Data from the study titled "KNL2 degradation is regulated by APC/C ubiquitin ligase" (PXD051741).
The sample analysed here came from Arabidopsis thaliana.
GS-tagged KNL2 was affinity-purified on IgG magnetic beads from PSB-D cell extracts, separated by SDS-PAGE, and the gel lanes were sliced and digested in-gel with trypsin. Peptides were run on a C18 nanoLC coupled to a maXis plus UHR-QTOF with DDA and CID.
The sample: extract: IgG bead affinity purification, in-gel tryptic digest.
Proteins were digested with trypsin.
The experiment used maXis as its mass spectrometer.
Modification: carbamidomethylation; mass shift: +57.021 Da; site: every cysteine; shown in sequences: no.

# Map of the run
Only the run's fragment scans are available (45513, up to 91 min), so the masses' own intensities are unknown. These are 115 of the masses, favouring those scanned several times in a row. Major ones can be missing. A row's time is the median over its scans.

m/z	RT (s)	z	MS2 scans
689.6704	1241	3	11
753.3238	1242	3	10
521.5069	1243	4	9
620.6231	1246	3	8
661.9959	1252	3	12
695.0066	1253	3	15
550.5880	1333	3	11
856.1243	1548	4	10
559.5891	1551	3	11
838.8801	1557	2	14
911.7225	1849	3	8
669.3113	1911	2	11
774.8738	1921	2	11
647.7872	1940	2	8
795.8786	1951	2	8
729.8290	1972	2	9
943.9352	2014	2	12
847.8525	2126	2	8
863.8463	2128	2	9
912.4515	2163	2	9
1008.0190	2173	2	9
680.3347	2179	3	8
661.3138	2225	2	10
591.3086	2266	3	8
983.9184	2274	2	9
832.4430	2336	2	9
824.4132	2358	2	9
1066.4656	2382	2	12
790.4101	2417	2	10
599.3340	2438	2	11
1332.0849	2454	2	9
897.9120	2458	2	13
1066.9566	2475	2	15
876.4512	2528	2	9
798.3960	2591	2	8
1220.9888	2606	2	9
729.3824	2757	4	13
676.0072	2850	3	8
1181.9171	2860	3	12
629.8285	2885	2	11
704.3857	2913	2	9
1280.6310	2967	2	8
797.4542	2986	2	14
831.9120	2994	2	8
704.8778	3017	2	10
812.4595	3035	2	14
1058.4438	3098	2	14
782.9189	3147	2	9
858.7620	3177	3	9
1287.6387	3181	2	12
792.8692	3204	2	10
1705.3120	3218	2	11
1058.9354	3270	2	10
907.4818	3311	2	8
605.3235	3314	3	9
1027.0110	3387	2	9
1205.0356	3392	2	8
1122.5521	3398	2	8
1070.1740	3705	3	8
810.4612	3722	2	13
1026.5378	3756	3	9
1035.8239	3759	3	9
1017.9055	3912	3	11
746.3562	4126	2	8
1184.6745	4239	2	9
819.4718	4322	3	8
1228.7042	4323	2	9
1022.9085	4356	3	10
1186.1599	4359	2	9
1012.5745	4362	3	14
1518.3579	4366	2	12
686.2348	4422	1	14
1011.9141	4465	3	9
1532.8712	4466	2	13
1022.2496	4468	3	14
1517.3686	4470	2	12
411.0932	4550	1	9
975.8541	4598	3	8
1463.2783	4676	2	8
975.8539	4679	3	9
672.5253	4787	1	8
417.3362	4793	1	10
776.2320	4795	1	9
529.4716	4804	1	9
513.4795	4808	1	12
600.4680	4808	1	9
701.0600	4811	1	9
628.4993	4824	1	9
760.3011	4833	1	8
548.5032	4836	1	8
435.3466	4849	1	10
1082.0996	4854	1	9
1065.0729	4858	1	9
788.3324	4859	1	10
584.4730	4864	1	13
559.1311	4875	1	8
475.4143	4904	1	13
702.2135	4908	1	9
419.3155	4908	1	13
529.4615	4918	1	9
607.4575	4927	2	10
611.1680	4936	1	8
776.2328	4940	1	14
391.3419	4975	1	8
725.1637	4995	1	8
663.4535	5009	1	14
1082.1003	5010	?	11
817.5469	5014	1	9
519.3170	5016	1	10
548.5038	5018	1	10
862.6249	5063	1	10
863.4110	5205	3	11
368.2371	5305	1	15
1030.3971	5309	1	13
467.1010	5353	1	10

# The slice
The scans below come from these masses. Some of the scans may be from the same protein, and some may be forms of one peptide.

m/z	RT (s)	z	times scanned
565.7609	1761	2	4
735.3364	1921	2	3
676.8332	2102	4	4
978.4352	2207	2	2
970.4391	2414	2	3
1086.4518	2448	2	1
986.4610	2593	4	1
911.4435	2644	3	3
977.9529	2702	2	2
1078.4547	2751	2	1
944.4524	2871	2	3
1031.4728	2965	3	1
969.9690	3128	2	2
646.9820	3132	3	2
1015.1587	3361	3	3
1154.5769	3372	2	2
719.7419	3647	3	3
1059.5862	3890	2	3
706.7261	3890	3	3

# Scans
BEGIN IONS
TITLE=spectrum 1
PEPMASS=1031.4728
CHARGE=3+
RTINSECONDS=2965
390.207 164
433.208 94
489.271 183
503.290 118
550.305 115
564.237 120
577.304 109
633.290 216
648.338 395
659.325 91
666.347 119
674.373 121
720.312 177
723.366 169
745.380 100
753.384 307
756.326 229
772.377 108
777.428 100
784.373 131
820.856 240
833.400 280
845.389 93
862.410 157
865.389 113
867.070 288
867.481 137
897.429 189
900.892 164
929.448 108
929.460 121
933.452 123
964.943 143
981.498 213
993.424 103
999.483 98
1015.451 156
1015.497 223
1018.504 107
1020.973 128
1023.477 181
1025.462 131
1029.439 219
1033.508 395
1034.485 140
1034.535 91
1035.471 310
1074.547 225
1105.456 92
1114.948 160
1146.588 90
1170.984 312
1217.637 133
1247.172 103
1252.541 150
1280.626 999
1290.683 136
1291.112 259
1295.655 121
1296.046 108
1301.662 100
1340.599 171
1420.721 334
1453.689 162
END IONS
Assignment: no peptide assigned

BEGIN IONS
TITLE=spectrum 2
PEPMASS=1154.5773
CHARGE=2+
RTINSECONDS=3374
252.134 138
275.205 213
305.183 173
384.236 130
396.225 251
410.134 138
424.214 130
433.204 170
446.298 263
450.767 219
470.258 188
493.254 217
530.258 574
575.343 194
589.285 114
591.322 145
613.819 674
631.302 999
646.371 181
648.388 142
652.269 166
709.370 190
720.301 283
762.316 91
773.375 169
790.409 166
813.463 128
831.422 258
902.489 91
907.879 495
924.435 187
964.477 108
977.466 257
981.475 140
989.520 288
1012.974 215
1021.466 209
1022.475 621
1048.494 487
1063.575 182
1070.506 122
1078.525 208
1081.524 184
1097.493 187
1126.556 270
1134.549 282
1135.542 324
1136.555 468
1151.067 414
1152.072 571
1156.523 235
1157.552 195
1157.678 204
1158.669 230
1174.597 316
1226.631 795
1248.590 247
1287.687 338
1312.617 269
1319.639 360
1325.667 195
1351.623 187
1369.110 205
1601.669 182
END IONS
Assignment: MYDLEQQIINASQQAESLVK (confident, 99%)
Protein: Sorting nexin 2B (SNX2B, B9DFS6)
Peak annotations:
- 410.134: b3
- 446.298: y4
- 575.343: y5
- 646.371: y6
- 652.269: b5
- 762.316: b6-H2O
- 902.489: y8
- 989.520: y9
- 1021.466: b8
- 1134.549: b9
- 1174.597: y11
- 1248.590: b10
- 1287.687: y12
- 1319.639: b11

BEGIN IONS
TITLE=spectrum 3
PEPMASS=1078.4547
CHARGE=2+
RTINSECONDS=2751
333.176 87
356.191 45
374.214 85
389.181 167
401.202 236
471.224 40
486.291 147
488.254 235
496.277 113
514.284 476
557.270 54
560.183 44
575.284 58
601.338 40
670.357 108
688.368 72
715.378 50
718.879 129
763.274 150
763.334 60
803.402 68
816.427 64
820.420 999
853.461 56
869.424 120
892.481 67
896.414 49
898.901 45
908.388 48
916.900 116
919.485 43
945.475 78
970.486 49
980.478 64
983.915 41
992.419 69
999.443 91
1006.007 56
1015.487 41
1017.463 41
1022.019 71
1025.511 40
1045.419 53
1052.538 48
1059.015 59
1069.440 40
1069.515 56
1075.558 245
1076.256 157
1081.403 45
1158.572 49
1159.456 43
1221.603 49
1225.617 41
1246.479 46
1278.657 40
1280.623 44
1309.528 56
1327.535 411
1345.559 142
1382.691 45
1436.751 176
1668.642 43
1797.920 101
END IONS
Assignment: [Acetyl]-MMGSENADGFEETNLNAQR (fairly confident, 90%)
Protein: Sorting nexin 2A (SNX2A, Q8L5Z7)
Peak annotations:
- 374.214: y3
- 471.224: y4-NH3
- 488.254: y4
- 560.183: b5-H2O
- 601.338: y5
- 715.378: y6
- 763.274: b7
- 816.427: y7
- 945.475: y8
- 1069.440: precursor-H2O 2+
- 1221.603: y10
- 1668.642: b15

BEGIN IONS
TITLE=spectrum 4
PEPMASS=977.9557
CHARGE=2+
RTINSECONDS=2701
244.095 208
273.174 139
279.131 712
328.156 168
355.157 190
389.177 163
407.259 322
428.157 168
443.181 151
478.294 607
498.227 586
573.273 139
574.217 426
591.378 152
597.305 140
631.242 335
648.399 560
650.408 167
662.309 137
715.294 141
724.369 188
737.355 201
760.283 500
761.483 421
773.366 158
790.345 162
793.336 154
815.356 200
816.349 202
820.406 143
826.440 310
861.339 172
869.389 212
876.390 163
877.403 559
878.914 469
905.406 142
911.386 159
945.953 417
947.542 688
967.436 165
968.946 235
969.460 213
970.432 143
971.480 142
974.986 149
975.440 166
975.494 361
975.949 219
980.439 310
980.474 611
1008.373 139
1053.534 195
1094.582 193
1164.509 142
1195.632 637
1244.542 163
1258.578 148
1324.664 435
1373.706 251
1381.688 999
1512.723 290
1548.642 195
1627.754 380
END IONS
Assignment: AQQDMGETM[Oxidation]GELGLAFIK (fairly confident, 90%)
Protein: Sorting nexin 2A (SNX2A, Q8L5Z7) (or a close relative)
Peak annotations:
- 328.156: b3
- 407.259: y3
- 443.181: b4
- 478.294: y4
- 574.217: b5
- 591.378: y5
- 631.242: b6
- 648.399: y6
- 760.283: b7
- 761.483: y7
- 861.339: b8
- 869.389: y16-H2O 2+
- 945.953: precursor-CH4SO 2+
- 947.542: y9
- 968.946: precursor-H2O 2+
- 1008.373: b9
- 1094.582: y10
- 1195.632: y11
- 1324.664: y12
- 1381.688: y13
- 1512.723: y14
- 1548.642: b15
- 1627.754: y15

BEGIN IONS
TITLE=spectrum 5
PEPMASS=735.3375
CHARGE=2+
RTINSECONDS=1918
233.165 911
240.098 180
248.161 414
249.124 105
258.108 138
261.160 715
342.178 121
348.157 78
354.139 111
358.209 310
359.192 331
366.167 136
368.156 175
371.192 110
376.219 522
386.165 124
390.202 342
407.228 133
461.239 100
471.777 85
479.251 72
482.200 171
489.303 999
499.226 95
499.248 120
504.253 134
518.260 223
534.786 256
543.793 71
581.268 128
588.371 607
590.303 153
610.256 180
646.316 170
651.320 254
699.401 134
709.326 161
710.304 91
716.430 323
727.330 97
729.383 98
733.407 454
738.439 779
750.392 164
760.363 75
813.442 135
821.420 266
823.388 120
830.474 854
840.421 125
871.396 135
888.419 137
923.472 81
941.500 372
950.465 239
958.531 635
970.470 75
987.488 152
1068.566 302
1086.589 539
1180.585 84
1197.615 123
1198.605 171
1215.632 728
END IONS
Assignment: FENEEAVFNSQR (fairly confident, 90%)
Protein: Sorting nexin 2B (SNX2B, B9DFS6)
Peak annotations:
- 249.124: a2
- 390.202: y3
- 504.253: y4
- 651.320: y5
- 750.392: y6
- 821.420: y7
- 950.465: y8

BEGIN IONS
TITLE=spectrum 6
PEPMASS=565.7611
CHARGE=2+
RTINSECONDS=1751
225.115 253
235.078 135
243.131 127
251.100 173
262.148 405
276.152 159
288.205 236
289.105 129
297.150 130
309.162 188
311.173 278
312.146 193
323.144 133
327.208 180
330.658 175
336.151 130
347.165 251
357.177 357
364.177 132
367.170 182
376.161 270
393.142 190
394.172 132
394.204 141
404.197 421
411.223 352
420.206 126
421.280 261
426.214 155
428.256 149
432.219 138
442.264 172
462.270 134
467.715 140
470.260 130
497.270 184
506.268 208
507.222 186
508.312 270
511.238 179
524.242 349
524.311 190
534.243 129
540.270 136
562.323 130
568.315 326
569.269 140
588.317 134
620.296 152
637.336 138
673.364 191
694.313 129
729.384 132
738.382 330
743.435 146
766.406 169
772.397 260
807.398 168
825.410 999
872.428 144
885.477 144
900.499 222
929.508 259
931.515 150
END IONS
Assignment: SAM[Oxidation]STLFDSR (confident, 99%)
Protein: Sorting nexin 2B (SNX2B, B9DFS6)
Peak annotations:
- 262.148: y2
- 393.142: b4
- 404.197: y7-H2O 2+
- 507.222: y4-NH3
- 524.242: y4
- 620.296: y5-NH3
- 637.336: y5
- 738.382: y6
- 807.398: y7-H2O
- 825.410: y7

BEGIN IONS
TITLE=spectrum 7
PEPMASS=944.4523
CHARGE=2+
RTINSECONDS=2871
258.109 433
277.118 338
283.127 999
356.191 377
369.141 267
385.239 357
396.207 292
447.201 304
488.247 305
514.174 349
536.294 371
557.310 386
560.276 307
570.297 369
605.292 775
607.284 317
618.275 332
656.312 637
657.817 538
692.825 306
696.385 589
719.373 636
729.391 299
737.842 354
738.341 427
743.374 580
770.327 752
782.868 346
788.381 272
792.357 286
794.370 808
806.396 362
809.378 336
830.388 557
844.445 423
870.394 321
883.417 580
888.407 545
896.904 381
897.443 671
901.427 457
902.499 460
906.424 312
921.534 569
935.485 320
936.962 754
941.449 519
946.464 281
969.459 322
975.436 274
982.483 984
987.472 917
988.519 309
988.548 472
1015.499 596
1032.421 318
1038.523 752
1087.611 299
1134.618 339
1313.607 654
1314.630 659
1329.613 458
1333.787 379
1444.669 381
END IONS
Assignment: EQEISNSIVGGNTYITY (fairly confident, 90%)
Protein: Sorting nexin 2A (SNX2A, Q8L5Z7)
Peak annotations:
- 258.109: b2
- 283.127: y2
- 369.141: b3-H2O
- 396.207: y3
- 770.327: b7-H2O
- 870.394: y8-H2O
- 883.417: b8-H2O
- 888.407: y8
- 901.427: b8
- 969.459: y9-H2O
- 982.483: b9-H2O
- 987.472: y9
- 1329.613: b13

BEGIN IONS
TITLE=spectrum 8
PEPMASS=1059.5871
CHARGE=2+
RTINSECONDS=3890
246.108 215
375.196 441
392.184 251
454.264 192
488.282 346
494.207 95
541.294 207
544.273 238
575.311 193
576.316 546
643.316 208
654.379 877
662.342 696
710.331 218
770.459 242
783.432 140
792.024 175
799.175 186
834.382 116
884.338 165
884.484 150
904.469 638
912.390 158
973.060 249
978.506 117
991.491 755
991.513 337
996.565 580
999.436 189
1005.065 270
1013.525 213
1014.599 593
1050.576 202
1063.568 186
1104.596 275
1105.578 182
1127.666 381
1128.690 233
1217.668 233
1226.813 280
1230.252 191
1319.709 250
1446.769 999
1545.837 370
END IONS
Assignment: SSALLTVQTLLSELSSLEAR (confident, 99%)
Protein: Sorting nexin 2B (SNX2B, B9DFS6)
Peak annotations:
- 246.108: b3
- 375.196: y3
- 454.264: b5-H2O
- 488.282: y4
- 575.311: y5
- 654.379: b7-H2O
- 662.342: y6
- 783.432: b8-NH3
- 884.484: b9-NH3
- 904.469: y8
- 991.513: y9
- 996.565: b10-H2O
- 1050.576: precursor-H2O 2+
- 1104.596: y10
- 1127.666: b11
- 1217.668: y11
- 1446.769: y13
- 1545.837: y14

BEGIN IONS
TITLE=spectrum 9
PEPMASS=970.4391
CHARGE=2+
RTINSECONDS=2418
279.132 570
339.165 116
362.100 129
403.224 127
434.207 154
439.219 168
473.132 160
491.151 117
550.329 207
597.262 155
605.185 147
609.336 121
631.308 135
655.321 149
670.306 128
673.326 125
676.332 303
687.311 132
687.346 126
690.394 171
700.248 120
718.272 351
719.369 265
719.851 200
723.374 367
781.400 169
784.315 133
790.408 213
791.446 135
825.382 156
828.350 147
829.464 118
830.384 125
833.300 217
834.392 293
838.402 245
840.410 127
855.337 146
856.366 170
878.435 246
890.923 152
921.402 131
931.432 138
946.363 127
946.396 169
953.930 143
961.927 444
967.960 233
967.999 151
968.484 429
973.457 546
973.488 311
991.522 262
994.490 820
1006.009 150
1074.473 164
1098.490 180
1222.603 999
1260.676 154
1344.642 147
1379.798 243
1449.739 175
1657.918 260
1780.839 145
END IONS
Assignment: DDMENLDLGVDGGDHPLK (confident, 99%)
Protein: Sorting nexin 2A (SNX2A, Q8L5Z7)
Peak annotations:
- 362.100: b3
- 473.132: b4-H2O
- 491.151: b4
- 605.185: b5
- 609.336: y5
- 700.248: b6-H2O
- 718.272: b6
- 723.374: y7
- 833.300: b7
- 838.402: y8
- 946.396: b8
- 961.927: precursor-NH3 2+
- 994.490: y10
- 1222.603: y12
- 1449.739: y14

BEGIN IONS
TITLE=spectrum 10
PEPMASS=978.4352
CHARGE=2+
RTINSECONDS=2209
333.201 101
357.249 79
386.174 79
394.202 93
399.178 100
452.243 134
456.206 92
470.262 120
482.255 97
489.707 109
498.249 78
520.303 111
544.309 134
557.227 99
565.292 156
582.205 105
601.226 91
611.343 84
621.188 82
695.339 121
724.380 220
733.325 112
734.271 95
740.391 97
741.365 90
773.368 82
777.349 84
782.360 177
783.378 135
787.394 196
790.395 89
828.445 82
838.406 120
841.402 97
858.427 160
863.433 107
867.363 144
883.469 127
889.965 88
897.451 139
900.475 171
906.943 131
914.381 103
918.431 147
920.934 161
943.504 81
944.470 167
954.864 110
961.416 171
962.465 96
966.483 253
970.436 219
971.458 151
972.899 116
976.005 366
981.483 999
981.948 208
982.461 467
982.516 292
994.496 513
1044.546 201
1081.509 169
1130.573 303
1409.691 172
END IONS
Compared with scan 9, the neutral mass is about 15.99 Da heavier. Recurring here: that scan's y8 and y10. Shifted by that mass: scan 9's b5 to 621.188, b6 to 734.271.
Assignment: DDM[Oxidation]ENLDLGVDGGDHPLK (fairly confident, 90%)
Protein: Sorting nexin 2A (SNX2A, Q8L5Z7)
Peak annotations:
- 357.249: y3
- 621.188: b5
- 734.271: b6
- 838.406: y8
- 920.934: y17 2+
- 994.496: y10

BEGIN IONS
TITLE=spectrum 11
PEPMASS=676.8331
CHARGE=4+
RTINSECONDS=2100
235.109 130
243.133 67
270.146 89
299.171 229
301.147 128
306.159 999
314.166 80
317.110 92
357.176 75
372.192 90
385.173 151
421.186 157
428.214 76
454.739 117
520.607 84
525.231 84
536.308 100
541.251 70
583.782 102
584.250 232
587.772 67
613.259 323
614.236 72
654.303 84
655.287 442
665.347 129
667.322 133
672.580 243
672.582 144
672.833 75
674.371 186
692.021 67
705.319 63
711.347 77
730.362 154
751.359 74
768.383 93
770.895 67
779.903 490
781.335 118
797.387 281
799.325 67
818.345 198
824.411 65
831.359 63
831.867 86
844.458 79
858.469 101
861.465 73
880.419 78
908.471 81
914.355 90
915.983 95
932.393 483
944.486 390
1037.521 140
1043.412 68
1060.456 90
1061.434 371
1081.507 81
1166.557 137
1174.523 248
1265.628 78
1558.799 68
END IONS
Assignment: QSVSNDWGGSKPPVVEEDKEFLEK (confident, 99%)
Protein: Sorting nexin 2A (SNX2A, Q8L5Z7) (or a close relative)
Peak annotations:
- 317.110: internal SND
- 385.173: b4-NH3
- 454.739: y7 2+
- 536.308: y4
- 583.782: y9 2+
- 613.259: b6-H2O
- 614.236: b6-NH3
- 665.347: y5
- 672.580: precursor-NH3 4+
- 672.833: precursor-NH3 4+ iso1
- 692.021: y18 3+
- 711.347: b14-H2O 2+
- 730.362: y19 3+
- 768.383: y20 3+
- 770.895: y13-H2O 2+
- 779.903: y13 2+
- 797.387: y21 3+
- 908.471: y7
- 914.355: b9-NH3
- 915.983: y16 2+
- 944.486: y17 2+
- 1037.521: y8
- 1166.557: y9
- 1265.628: y10
- 1558.799: y13

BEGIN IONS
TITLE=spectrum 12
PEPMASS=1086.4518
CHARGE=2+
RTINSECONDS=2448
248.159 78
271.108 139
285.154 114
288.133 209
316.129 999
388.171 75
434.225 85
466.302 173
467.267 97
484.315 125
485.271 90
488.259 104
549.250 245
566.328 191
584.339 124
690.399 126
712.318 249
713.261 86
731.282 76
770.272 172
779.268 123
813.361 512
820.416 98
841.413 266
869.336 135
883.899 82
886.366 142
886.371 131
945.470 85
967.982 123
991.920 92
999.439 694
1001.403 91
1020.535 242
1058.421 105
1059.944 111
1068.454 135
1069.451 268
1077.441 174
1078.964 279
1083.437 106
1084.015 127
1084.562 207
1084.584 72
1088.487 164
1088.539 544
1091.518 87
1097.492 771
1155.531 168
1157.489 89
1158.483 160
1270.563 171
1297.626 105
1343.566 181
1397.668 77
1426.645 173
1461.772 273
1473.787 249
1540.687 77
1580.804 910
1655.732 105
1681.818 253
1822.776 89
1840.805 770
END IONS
Assignment: [Acetyl]-M[Oxidation]MGSENADGFEETNLNAQR (doubtful, 30%) / [Acetyl]-MM[Oxidation]GSENADGFEETNLNAQR (doubtful, 30%) / anything else (tentative, 40%)
Protein: Sorting nexin 2A (SNX2A, Q8L5Z7), if the peptide is right
Peak annotations (first sequence):
- 488.259: y4
- 779.268: b7
- 945.470: y8
- 991.920: y18 2+
- 1077.441: precursor-H2O 2+

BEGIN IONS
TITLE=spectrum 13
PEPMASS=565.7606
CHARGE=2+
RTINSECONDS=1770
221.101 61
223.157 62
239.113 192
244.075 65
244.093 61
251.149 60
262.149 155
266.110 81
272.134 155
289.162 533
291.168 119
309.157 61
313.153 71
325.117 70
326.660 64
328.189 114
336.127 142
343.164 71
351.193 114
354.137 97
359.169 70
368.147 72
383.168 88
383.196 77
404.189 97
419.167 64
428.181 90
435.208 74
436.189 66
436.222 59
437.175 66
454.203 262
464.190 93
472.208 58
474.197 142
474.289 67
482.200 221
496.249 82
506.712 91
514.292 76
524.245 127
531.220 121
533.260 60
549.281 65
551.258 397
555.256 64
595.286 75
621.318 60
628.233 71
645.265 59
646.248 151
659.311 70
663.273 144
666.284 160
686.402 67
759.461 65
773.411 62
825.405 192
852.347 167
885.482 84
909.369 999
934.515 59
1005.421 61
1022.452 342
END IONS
The same precursor as scan 6 and at about the same time. Shared peaks include that scan's y2, y4 and y7.
Assignment: SAM[Oxidation]STLFDSR (fairly confident, 90%)
Protein: Sorting nexin 2B (SNX2B, B9DFS6)
Peak annotations:
- 262.149: y2
- 359.169: y3-H2O
- 524.245: y4
- 825.405: y7

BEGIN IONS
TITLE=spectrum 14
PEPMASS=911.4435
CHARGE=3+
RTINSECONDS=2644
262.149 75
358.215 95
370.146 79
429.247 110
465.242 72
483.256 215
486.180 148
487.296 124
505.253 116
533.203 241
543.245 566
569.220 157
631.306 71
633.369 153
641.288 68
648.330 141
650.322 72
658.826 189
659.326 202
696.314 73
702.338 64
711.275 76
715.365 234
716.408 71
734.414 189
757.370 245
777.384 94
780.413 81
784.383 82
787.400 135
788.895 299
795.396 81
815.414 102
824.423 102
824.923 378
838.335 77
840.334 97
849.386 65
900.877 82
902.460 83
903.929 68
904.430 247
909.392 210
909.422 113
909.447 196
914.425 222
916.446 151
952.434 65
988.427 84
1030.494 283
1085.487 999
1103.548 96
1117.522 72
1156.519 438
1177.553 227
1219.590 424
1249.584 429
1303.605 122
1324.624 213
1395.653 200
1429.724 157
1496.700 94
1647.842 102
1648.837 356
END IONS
Assignment: HPSIVVTPADSDPLFAPPSYYSESR (fairly confident, 90%)
Protein: Sorting nexin 2B (SNX2B, B9DFS6)
Peak annotations:
- 262.149: y2
- 429.247: internal PLFA
- 486.180: internal PADSD
- 543.245: y9 2+
- 633.369: b6
- 641.288: y5
- 658.826: b13 2+
- 659.326: b13 2+ iso1
- 715.365: b14 2+
- 716.408: b7-H2O
- 734.414: b7
- 757.370: y13 2+
- 788.895: b15 2+
- 815.414: b16-H2O 2+
- 824.423: b16 2+
- 849.386: y15-H2O 2+
- 988.427: y8
- 1085.487: y9
- 1156.519: y10
- 1219.590: b12
- 1249.584: y23 2+
- 1303.605: y11
- 1429.724: b14
- 1496.700: y13-NH3
- 1647.842: b16

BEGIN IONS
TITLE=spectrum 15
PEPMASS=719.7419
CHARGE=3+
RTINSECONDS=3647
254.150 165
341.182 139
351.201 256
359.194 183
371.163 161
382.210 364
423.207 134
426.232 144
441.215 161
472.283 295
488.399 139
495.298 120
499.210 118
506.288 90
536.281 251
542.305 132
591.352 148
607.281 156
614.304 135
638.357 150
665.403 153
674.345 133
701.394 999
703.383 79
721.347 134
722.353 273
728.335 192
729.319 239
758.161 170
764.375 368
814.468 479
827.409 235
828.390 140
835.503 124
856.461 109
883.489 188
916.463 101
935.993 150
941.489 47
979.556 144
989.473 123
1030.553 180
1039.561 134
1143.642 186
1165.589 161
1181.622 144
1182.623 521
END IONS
Assignment: SSALLTVQTLLSELPSLQTR (fairly confident, 90%)
Protein: Sorting nexin 2A (SNX2A, Q8L5Z7)
Peak annotations:
- 341.182: b4-H2O
- 351.201: y6 2+
- 359.194: b4
- 426.232: internal PSLQ
- 472.283: b5
- 701.394: y6
- 814.468: y7
- 883.489: b9-H2O
- 1030.553: y9
- 1143.642: y10

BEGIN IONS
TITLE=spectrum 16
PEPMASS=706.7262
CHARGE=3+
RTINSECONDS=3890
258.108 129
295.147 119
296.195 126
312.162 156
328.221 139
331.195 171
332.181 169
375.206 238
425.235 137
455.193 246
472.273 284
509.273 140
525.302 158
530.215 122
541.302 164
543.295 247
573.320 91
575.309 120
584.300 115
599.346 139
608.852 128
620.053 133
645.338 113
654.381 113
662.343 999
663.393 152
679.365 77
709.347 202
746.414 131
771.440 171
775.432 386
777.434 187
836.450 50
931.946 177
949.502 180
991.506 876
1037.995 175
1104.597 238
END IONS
The same neutral mass as scan 8, at another charge and at about the same time. The peaks in common include that scan's y3, y5, y6, y9 and y10.
Assignment: SSALLTVQTLLSELSSLEAR (fairly confident, 90%)
Protein: Sorting nexin 2B (SNX2B, B9DFS6)
Peak annotations:
- 328.221: internal LLT
- 375.206: y3
- 472.273: b5
- 573.320: b6
- 575.309: y5
- 654.381: b7-H2O
- 662.343: y6
- 775.432: y7
- 991.506: y9
- 1104.597: y10

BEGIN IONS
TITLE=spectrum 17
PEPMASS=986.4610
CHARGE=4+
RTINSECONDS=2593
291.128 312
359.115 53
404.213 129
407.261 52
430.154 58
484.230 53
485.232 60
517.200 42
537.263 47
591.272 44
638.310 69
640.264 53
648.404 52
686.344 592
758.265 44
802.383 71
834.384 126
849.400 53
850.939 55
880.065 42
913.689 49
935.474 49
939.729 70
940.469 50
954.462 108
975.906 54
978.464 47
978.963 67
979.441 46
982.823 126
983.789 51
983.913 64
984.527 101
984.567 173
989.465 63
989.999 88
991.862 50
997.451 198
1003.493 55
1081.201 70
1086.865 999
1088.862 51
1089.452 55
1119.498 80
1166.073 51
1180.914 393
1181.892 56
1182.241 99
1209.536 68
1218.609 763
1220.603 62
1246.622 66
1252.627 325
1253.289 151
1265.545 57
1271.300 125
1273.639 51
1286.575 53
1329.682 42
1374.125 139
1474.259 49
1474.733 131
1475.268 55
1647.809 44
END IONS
Assignment: unassigned

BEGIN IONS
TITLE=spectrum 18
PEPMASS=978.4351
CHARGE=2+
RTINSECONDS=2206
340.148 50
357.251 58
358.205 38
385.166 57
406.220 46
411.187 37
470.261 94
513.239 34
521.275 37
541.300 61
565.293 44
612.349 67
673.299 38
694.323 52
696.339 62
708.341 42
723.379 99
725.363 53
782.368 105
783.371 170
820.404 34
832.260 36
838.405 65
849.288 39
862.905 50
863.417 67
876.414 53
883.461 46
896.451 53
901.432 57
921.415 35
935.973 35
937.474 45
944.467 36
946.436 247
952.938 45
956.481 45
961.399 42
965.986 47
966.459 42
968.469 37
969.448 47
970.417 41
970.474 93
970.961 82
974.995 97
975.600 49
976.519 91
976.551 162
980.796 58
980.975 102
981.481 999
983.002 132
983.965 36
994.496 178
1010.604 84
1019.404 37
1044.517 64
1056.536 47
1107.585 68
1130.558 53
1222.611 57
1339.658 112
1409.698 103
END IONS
Same precursor as scan 10 and at about the same time. Shared peaks include scan 10's y3, y8 and y10.
Assignment: DDM[Oxidation]ENLDLGVDGGDHPLK (confident, 99%)
Protein: Sorting nexin 2A (SNX2A, Q8L5Z7)
Peak annotations:
- 357.251: y3
- 723.379: y7
- 725.363: y14 2+
- 820.404: y8-H2O
- 832.260: b7-NH3
- 838.405: y8
- 849.288: b7
- 863.417: y16 2+
- 937.474: y9
- 946.436: precursor-CH4SO 2+
- 969.448: precursor-H2O 2+
- 994.496: y10
- 1019.404: b9
- 1107.585: y11
- 1222.611: y12

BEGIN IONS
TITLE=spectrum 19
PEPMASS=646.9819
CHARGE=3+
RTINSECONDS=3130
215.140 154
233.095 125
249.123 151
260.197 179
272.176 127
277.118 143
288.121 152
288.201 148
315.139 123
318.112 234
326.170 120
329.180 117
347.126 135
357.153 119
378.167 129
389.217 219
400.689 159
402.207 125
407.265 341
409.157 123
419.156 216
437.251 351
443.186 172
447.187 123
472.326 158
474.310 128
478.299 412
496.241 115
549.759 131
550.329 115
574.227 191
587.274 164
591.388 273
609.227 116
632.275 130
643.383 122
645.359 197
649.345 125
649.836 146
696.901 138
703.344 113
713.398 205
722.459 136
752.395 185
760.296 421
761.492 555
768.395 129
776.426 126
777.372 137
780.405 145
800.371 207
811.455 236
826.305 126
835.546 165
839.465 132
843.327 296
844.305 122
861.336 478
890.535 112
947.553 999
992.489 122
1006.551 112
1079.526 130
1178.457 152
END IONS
Compared with scan 4, the neutral mass is about 15.97 Da lighter. Shared peaks include scan 4's b5, b7, b8, y3, y4, y5, y7 and y9.
Assignment: AQQDMGETMGELGLAFIK (confident, 99%)
Protein: Sorting nexin 2A (SNX2A, Q8L5Z7) (or a close relative)
Peak annotations:
- 233.095: internal TM
- 260.197: y2
- 288.121: internal GET
- 318.112: internal MGE
- 389.217: internal GLAF
- 407.265: y3
- 419.156: internal MGET
- 437.251: y8-NH3 2+
- 443.186: b4
- 478.299: y4
- 574.227: b5
- 591.388: y5
- 760.296: b7
- 761.492: y7
- 843.327: b8-H2O
- 844.305: b8-NH3
- 861.336: b8
- 890.535: y8
- 947.553: y9
- 1178.457: b11

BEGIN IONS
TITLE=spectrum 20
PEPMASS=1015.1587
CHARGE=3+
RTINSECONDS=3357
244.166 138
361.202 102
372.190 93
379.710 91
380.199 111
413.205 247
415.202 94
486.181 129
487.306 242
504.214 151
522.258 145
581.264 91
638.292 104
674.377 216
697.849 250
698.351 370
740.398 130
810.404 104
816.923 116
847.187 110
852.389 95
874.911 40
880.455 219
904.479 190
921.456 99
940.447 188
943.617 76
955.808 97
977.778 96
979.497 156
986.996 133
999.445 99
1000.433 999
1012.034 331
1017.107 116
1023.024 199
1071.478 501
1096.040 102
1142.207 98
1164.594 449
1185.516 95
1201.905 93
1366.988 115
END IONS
Assignment: DPLSPPPTVM[Oxidation]IPADSDPLLAPSSYEDFR (tentative, 60%) / anything else (tentative, 40%)
Protein: Sorting nexin 2A (SNX2A, Q8L5Z7), if the peptide is right
Peak annotations:
- 413.205: b4
- 486.181: internal PADSD
- 697.849: y12 2+
- 698.351: y12 2+ iso1
- 904.479: b9
- 940.447: y17 2+
- 1000.433: y8
- 1071.478: y9
- 1164.594: b11

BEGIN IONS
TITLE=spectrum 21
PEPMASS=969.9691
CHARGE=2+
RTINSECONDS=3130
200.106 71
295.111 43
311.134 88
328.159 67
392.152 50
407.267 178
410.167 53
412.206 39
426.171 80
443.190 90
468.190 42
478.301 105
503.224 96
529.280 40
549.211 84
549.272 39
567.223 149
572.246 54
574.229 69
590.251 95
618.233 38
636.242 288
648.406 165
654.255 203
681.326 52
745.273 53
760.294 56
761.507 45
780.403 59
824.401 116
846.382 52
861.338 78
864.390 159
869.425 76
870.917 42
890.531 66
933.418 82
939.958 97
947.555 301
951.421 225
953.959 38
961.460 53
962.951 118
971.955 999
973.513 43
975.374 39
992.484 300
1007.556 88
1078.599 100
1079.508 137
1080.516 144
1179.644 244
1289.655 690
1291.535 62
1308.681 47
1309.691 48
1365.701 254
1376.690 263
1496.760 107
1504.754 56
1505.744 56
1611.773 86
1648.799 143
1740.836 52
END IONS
The same neutral mass as scan 19, in a different charge state and at about the same time. Shared peaks include scan 19's b5, b7, b8, y3, y4, y7, y8 and y9.
Assignment: AQQDMGETMGELGLAFIK (confident, 99%)
Protein: Sorting nexin 2A (SNX2A, Q8L5Z7) (or a close relative)
Peak annotations:
- 200.106: b2
- 311.134: b3-NH3
- 328.159: b3
- 407.267: y3
- 443.190: b4
- 478.301: y4
- 574.229: b5
- 648.406: y6
- 760.294: b7
- 761.507: y7
- 861.338: b8
- 890.531: y8
- 947.555: y9
- 961.460: precursor-NH3 2+
- 1078.599: y10
- 1179.644: y11
- 1291.535: b12
- 1308.681: y12
- 1309.691: y12 iso1
- 1365.701: y13
- 1496.760: y14
- 1611.773: y15

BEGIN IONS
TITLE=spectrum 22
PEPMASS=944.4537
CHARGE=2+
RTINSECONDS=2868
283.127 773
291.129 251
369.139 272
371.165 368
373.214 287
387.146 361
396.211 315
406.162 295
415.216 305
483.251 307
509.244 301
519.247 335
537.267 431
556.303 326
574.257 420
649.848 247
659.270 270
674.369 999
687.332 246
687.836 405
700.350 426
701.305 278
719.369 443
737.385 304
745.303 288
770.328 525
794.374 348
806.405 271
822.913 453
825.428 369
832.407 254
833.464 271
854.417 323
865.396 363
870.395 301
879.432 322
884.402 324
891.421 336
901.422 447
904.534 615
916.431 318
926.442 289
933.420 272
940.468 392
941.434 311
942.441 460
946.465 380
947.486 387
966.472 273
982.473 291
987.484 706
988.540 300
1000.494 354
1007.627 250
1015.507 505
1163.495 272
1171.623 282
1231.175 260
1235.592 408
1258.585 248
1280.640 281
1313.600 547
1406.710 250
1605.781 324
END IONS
The same precursor as scan 7 and at about the same time. Recurring here: that scan's b8, y2, y3 and y9.
Assignment: EQEISNSIVGGNTYITY (fairly confident, 90%)
Protein: Sorting nexin 2A (SNX2A, Q8L5Z7)
Peak annotations:
- 283.127: y2
- 369.139: b3-H2O
- 387.146: b3
- 396.211: y3
- 701.305: b6
- 770.328: b7-H2O
- 870.395: y8-H2O
- 884.402: b8-NH3
- 901.422: b8
- 982.473: b9-H2O
- 987.484: y9
- 1000.494: b9
- 1605.781: b15

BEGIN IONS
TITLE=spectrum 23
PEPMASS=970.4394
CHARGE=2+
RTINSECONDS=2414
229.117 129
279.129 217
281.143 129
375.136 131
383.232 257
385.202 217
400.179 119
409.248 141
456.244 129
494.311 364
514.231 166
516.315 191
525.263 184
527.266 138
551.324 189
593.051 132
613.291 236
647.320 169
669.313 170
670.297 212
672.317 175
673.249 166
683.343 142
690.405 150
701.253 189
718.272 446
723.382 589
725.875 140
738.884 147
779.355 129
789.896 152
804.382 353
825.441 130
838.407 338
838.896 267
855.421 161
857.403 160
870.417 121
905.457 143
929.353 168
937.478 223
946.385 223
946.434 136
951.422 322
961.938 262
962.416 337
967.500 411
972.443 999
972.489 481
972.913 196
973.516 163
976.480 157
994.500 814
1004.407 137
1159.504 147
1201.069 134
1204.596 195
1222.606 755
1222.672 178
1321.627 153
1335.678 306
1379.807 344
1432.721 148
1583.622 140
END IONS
The same precursor as scan 9 and at about the same time. Recurring here: scan 9's b6, b8, y7, y8, y10 and y12.
Assignment: DDMENLDLGVDGGDHPLK (confident, 99%)
Protein: Sorting nexin 2A (SNX2A, Q8L5Z7)
Peak annotations:
- 375.136: internal MEN
- 456.244: internal NLDL
- 494.311: y4
- 701.253: b6-NH3
- 718.272: b6
- 723.382: y7
- 789.896: y15 2+
- 838.407: y8
- 855.421: y16 2+
- 929.353: b8-NH3
- 937.478: y9
- 946.385: b8
- 961.938: precursor-NH3 2+
- 976.480: y10-H2O
- 994.500: y10
- 1204.596: y12-H2O
- 1222.606: y12
- 1432.721: y14-NH3
- 1583.622: b15

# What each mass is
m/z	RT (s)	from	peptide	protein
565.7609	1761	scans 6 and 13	SAM[Oxidation]STLFDSR	SNX2B
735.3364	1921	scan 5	FENEEAVFNSQR	SNX2B
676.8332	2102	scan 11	QSVSNDWGGSKPPVVEEDKEFLEK	SNX2A (or a close relative)
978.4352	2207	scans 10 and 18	DDM[Oxidation]ENLDLGVDGGDHPLK	SNX2A
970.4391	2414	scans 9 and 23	DDMENLDLGVDGGDHPLK	SNX2A
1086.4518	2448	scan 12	[Acetyl]-M[Oxidation]MGSENADGFEETNLNAQR (only a guess)	SNX2A, if the peptide is right
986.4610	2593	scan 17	unlabelled	-
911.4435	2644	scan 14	HPSIVVTPADSDPLFAPPSYYSESR	SNX2B
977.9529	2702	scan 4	AQQDMGETM[Oxidation]GELGLAFIK	SNX2A (or a close relative)
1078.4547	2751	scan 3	[Acetyl]-MMGSENADGFEETNLNAQR	SNX2A
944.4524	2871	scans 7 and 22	EQEISNSIVGGNTYITY	SNX2A
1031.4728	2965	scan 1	unlabelled	-
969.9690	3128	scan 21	AQQDMGETMGELGLAFIK	SNX2A (or a close relative)
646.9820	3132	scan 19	AQQDMGETMGELGLAFIK	SNX2A (or a close relative)
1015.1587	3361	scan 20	DPLSPPPTVM[Oxidation]IPADSDPLLAPSSYEDFR (uncertain)	SNX2A, if the peptide is right
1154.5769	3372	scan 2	MYDLEQQIINASQQAESLVK	SNX2B
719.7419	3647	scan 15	SSALLTVQTLLSELPSLQTR	SNX2A
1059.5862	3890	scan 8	SSALLTVQTLLSELSSLEAR	SNX2B
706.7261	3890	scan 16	SSALLTVQTLLSELSSLEAR	SNX2B

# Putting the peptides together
- Scans 2, 5, 6, 8, 13, 14 and 16: 5 peptides of Sorting nexin 2B (SNX2B, B9DFS6). These scans cover residues 47-81, 347-366, 388-399 and 451-470 of its 572 residues.
- Scans 3, 4, 7, 9, 10, 11, 15, 18, 19, 21, 22 and 23: 6 peptides of Sorting nexin 2A (SNX2A, Q8L5Z7). These scans cover residues 1-37, 163-179, 333-356, 380-397 and 464-483 of its 587 residues. 2 of the peptides could also come from a close relative. Scans 12 and 20 may belong here too.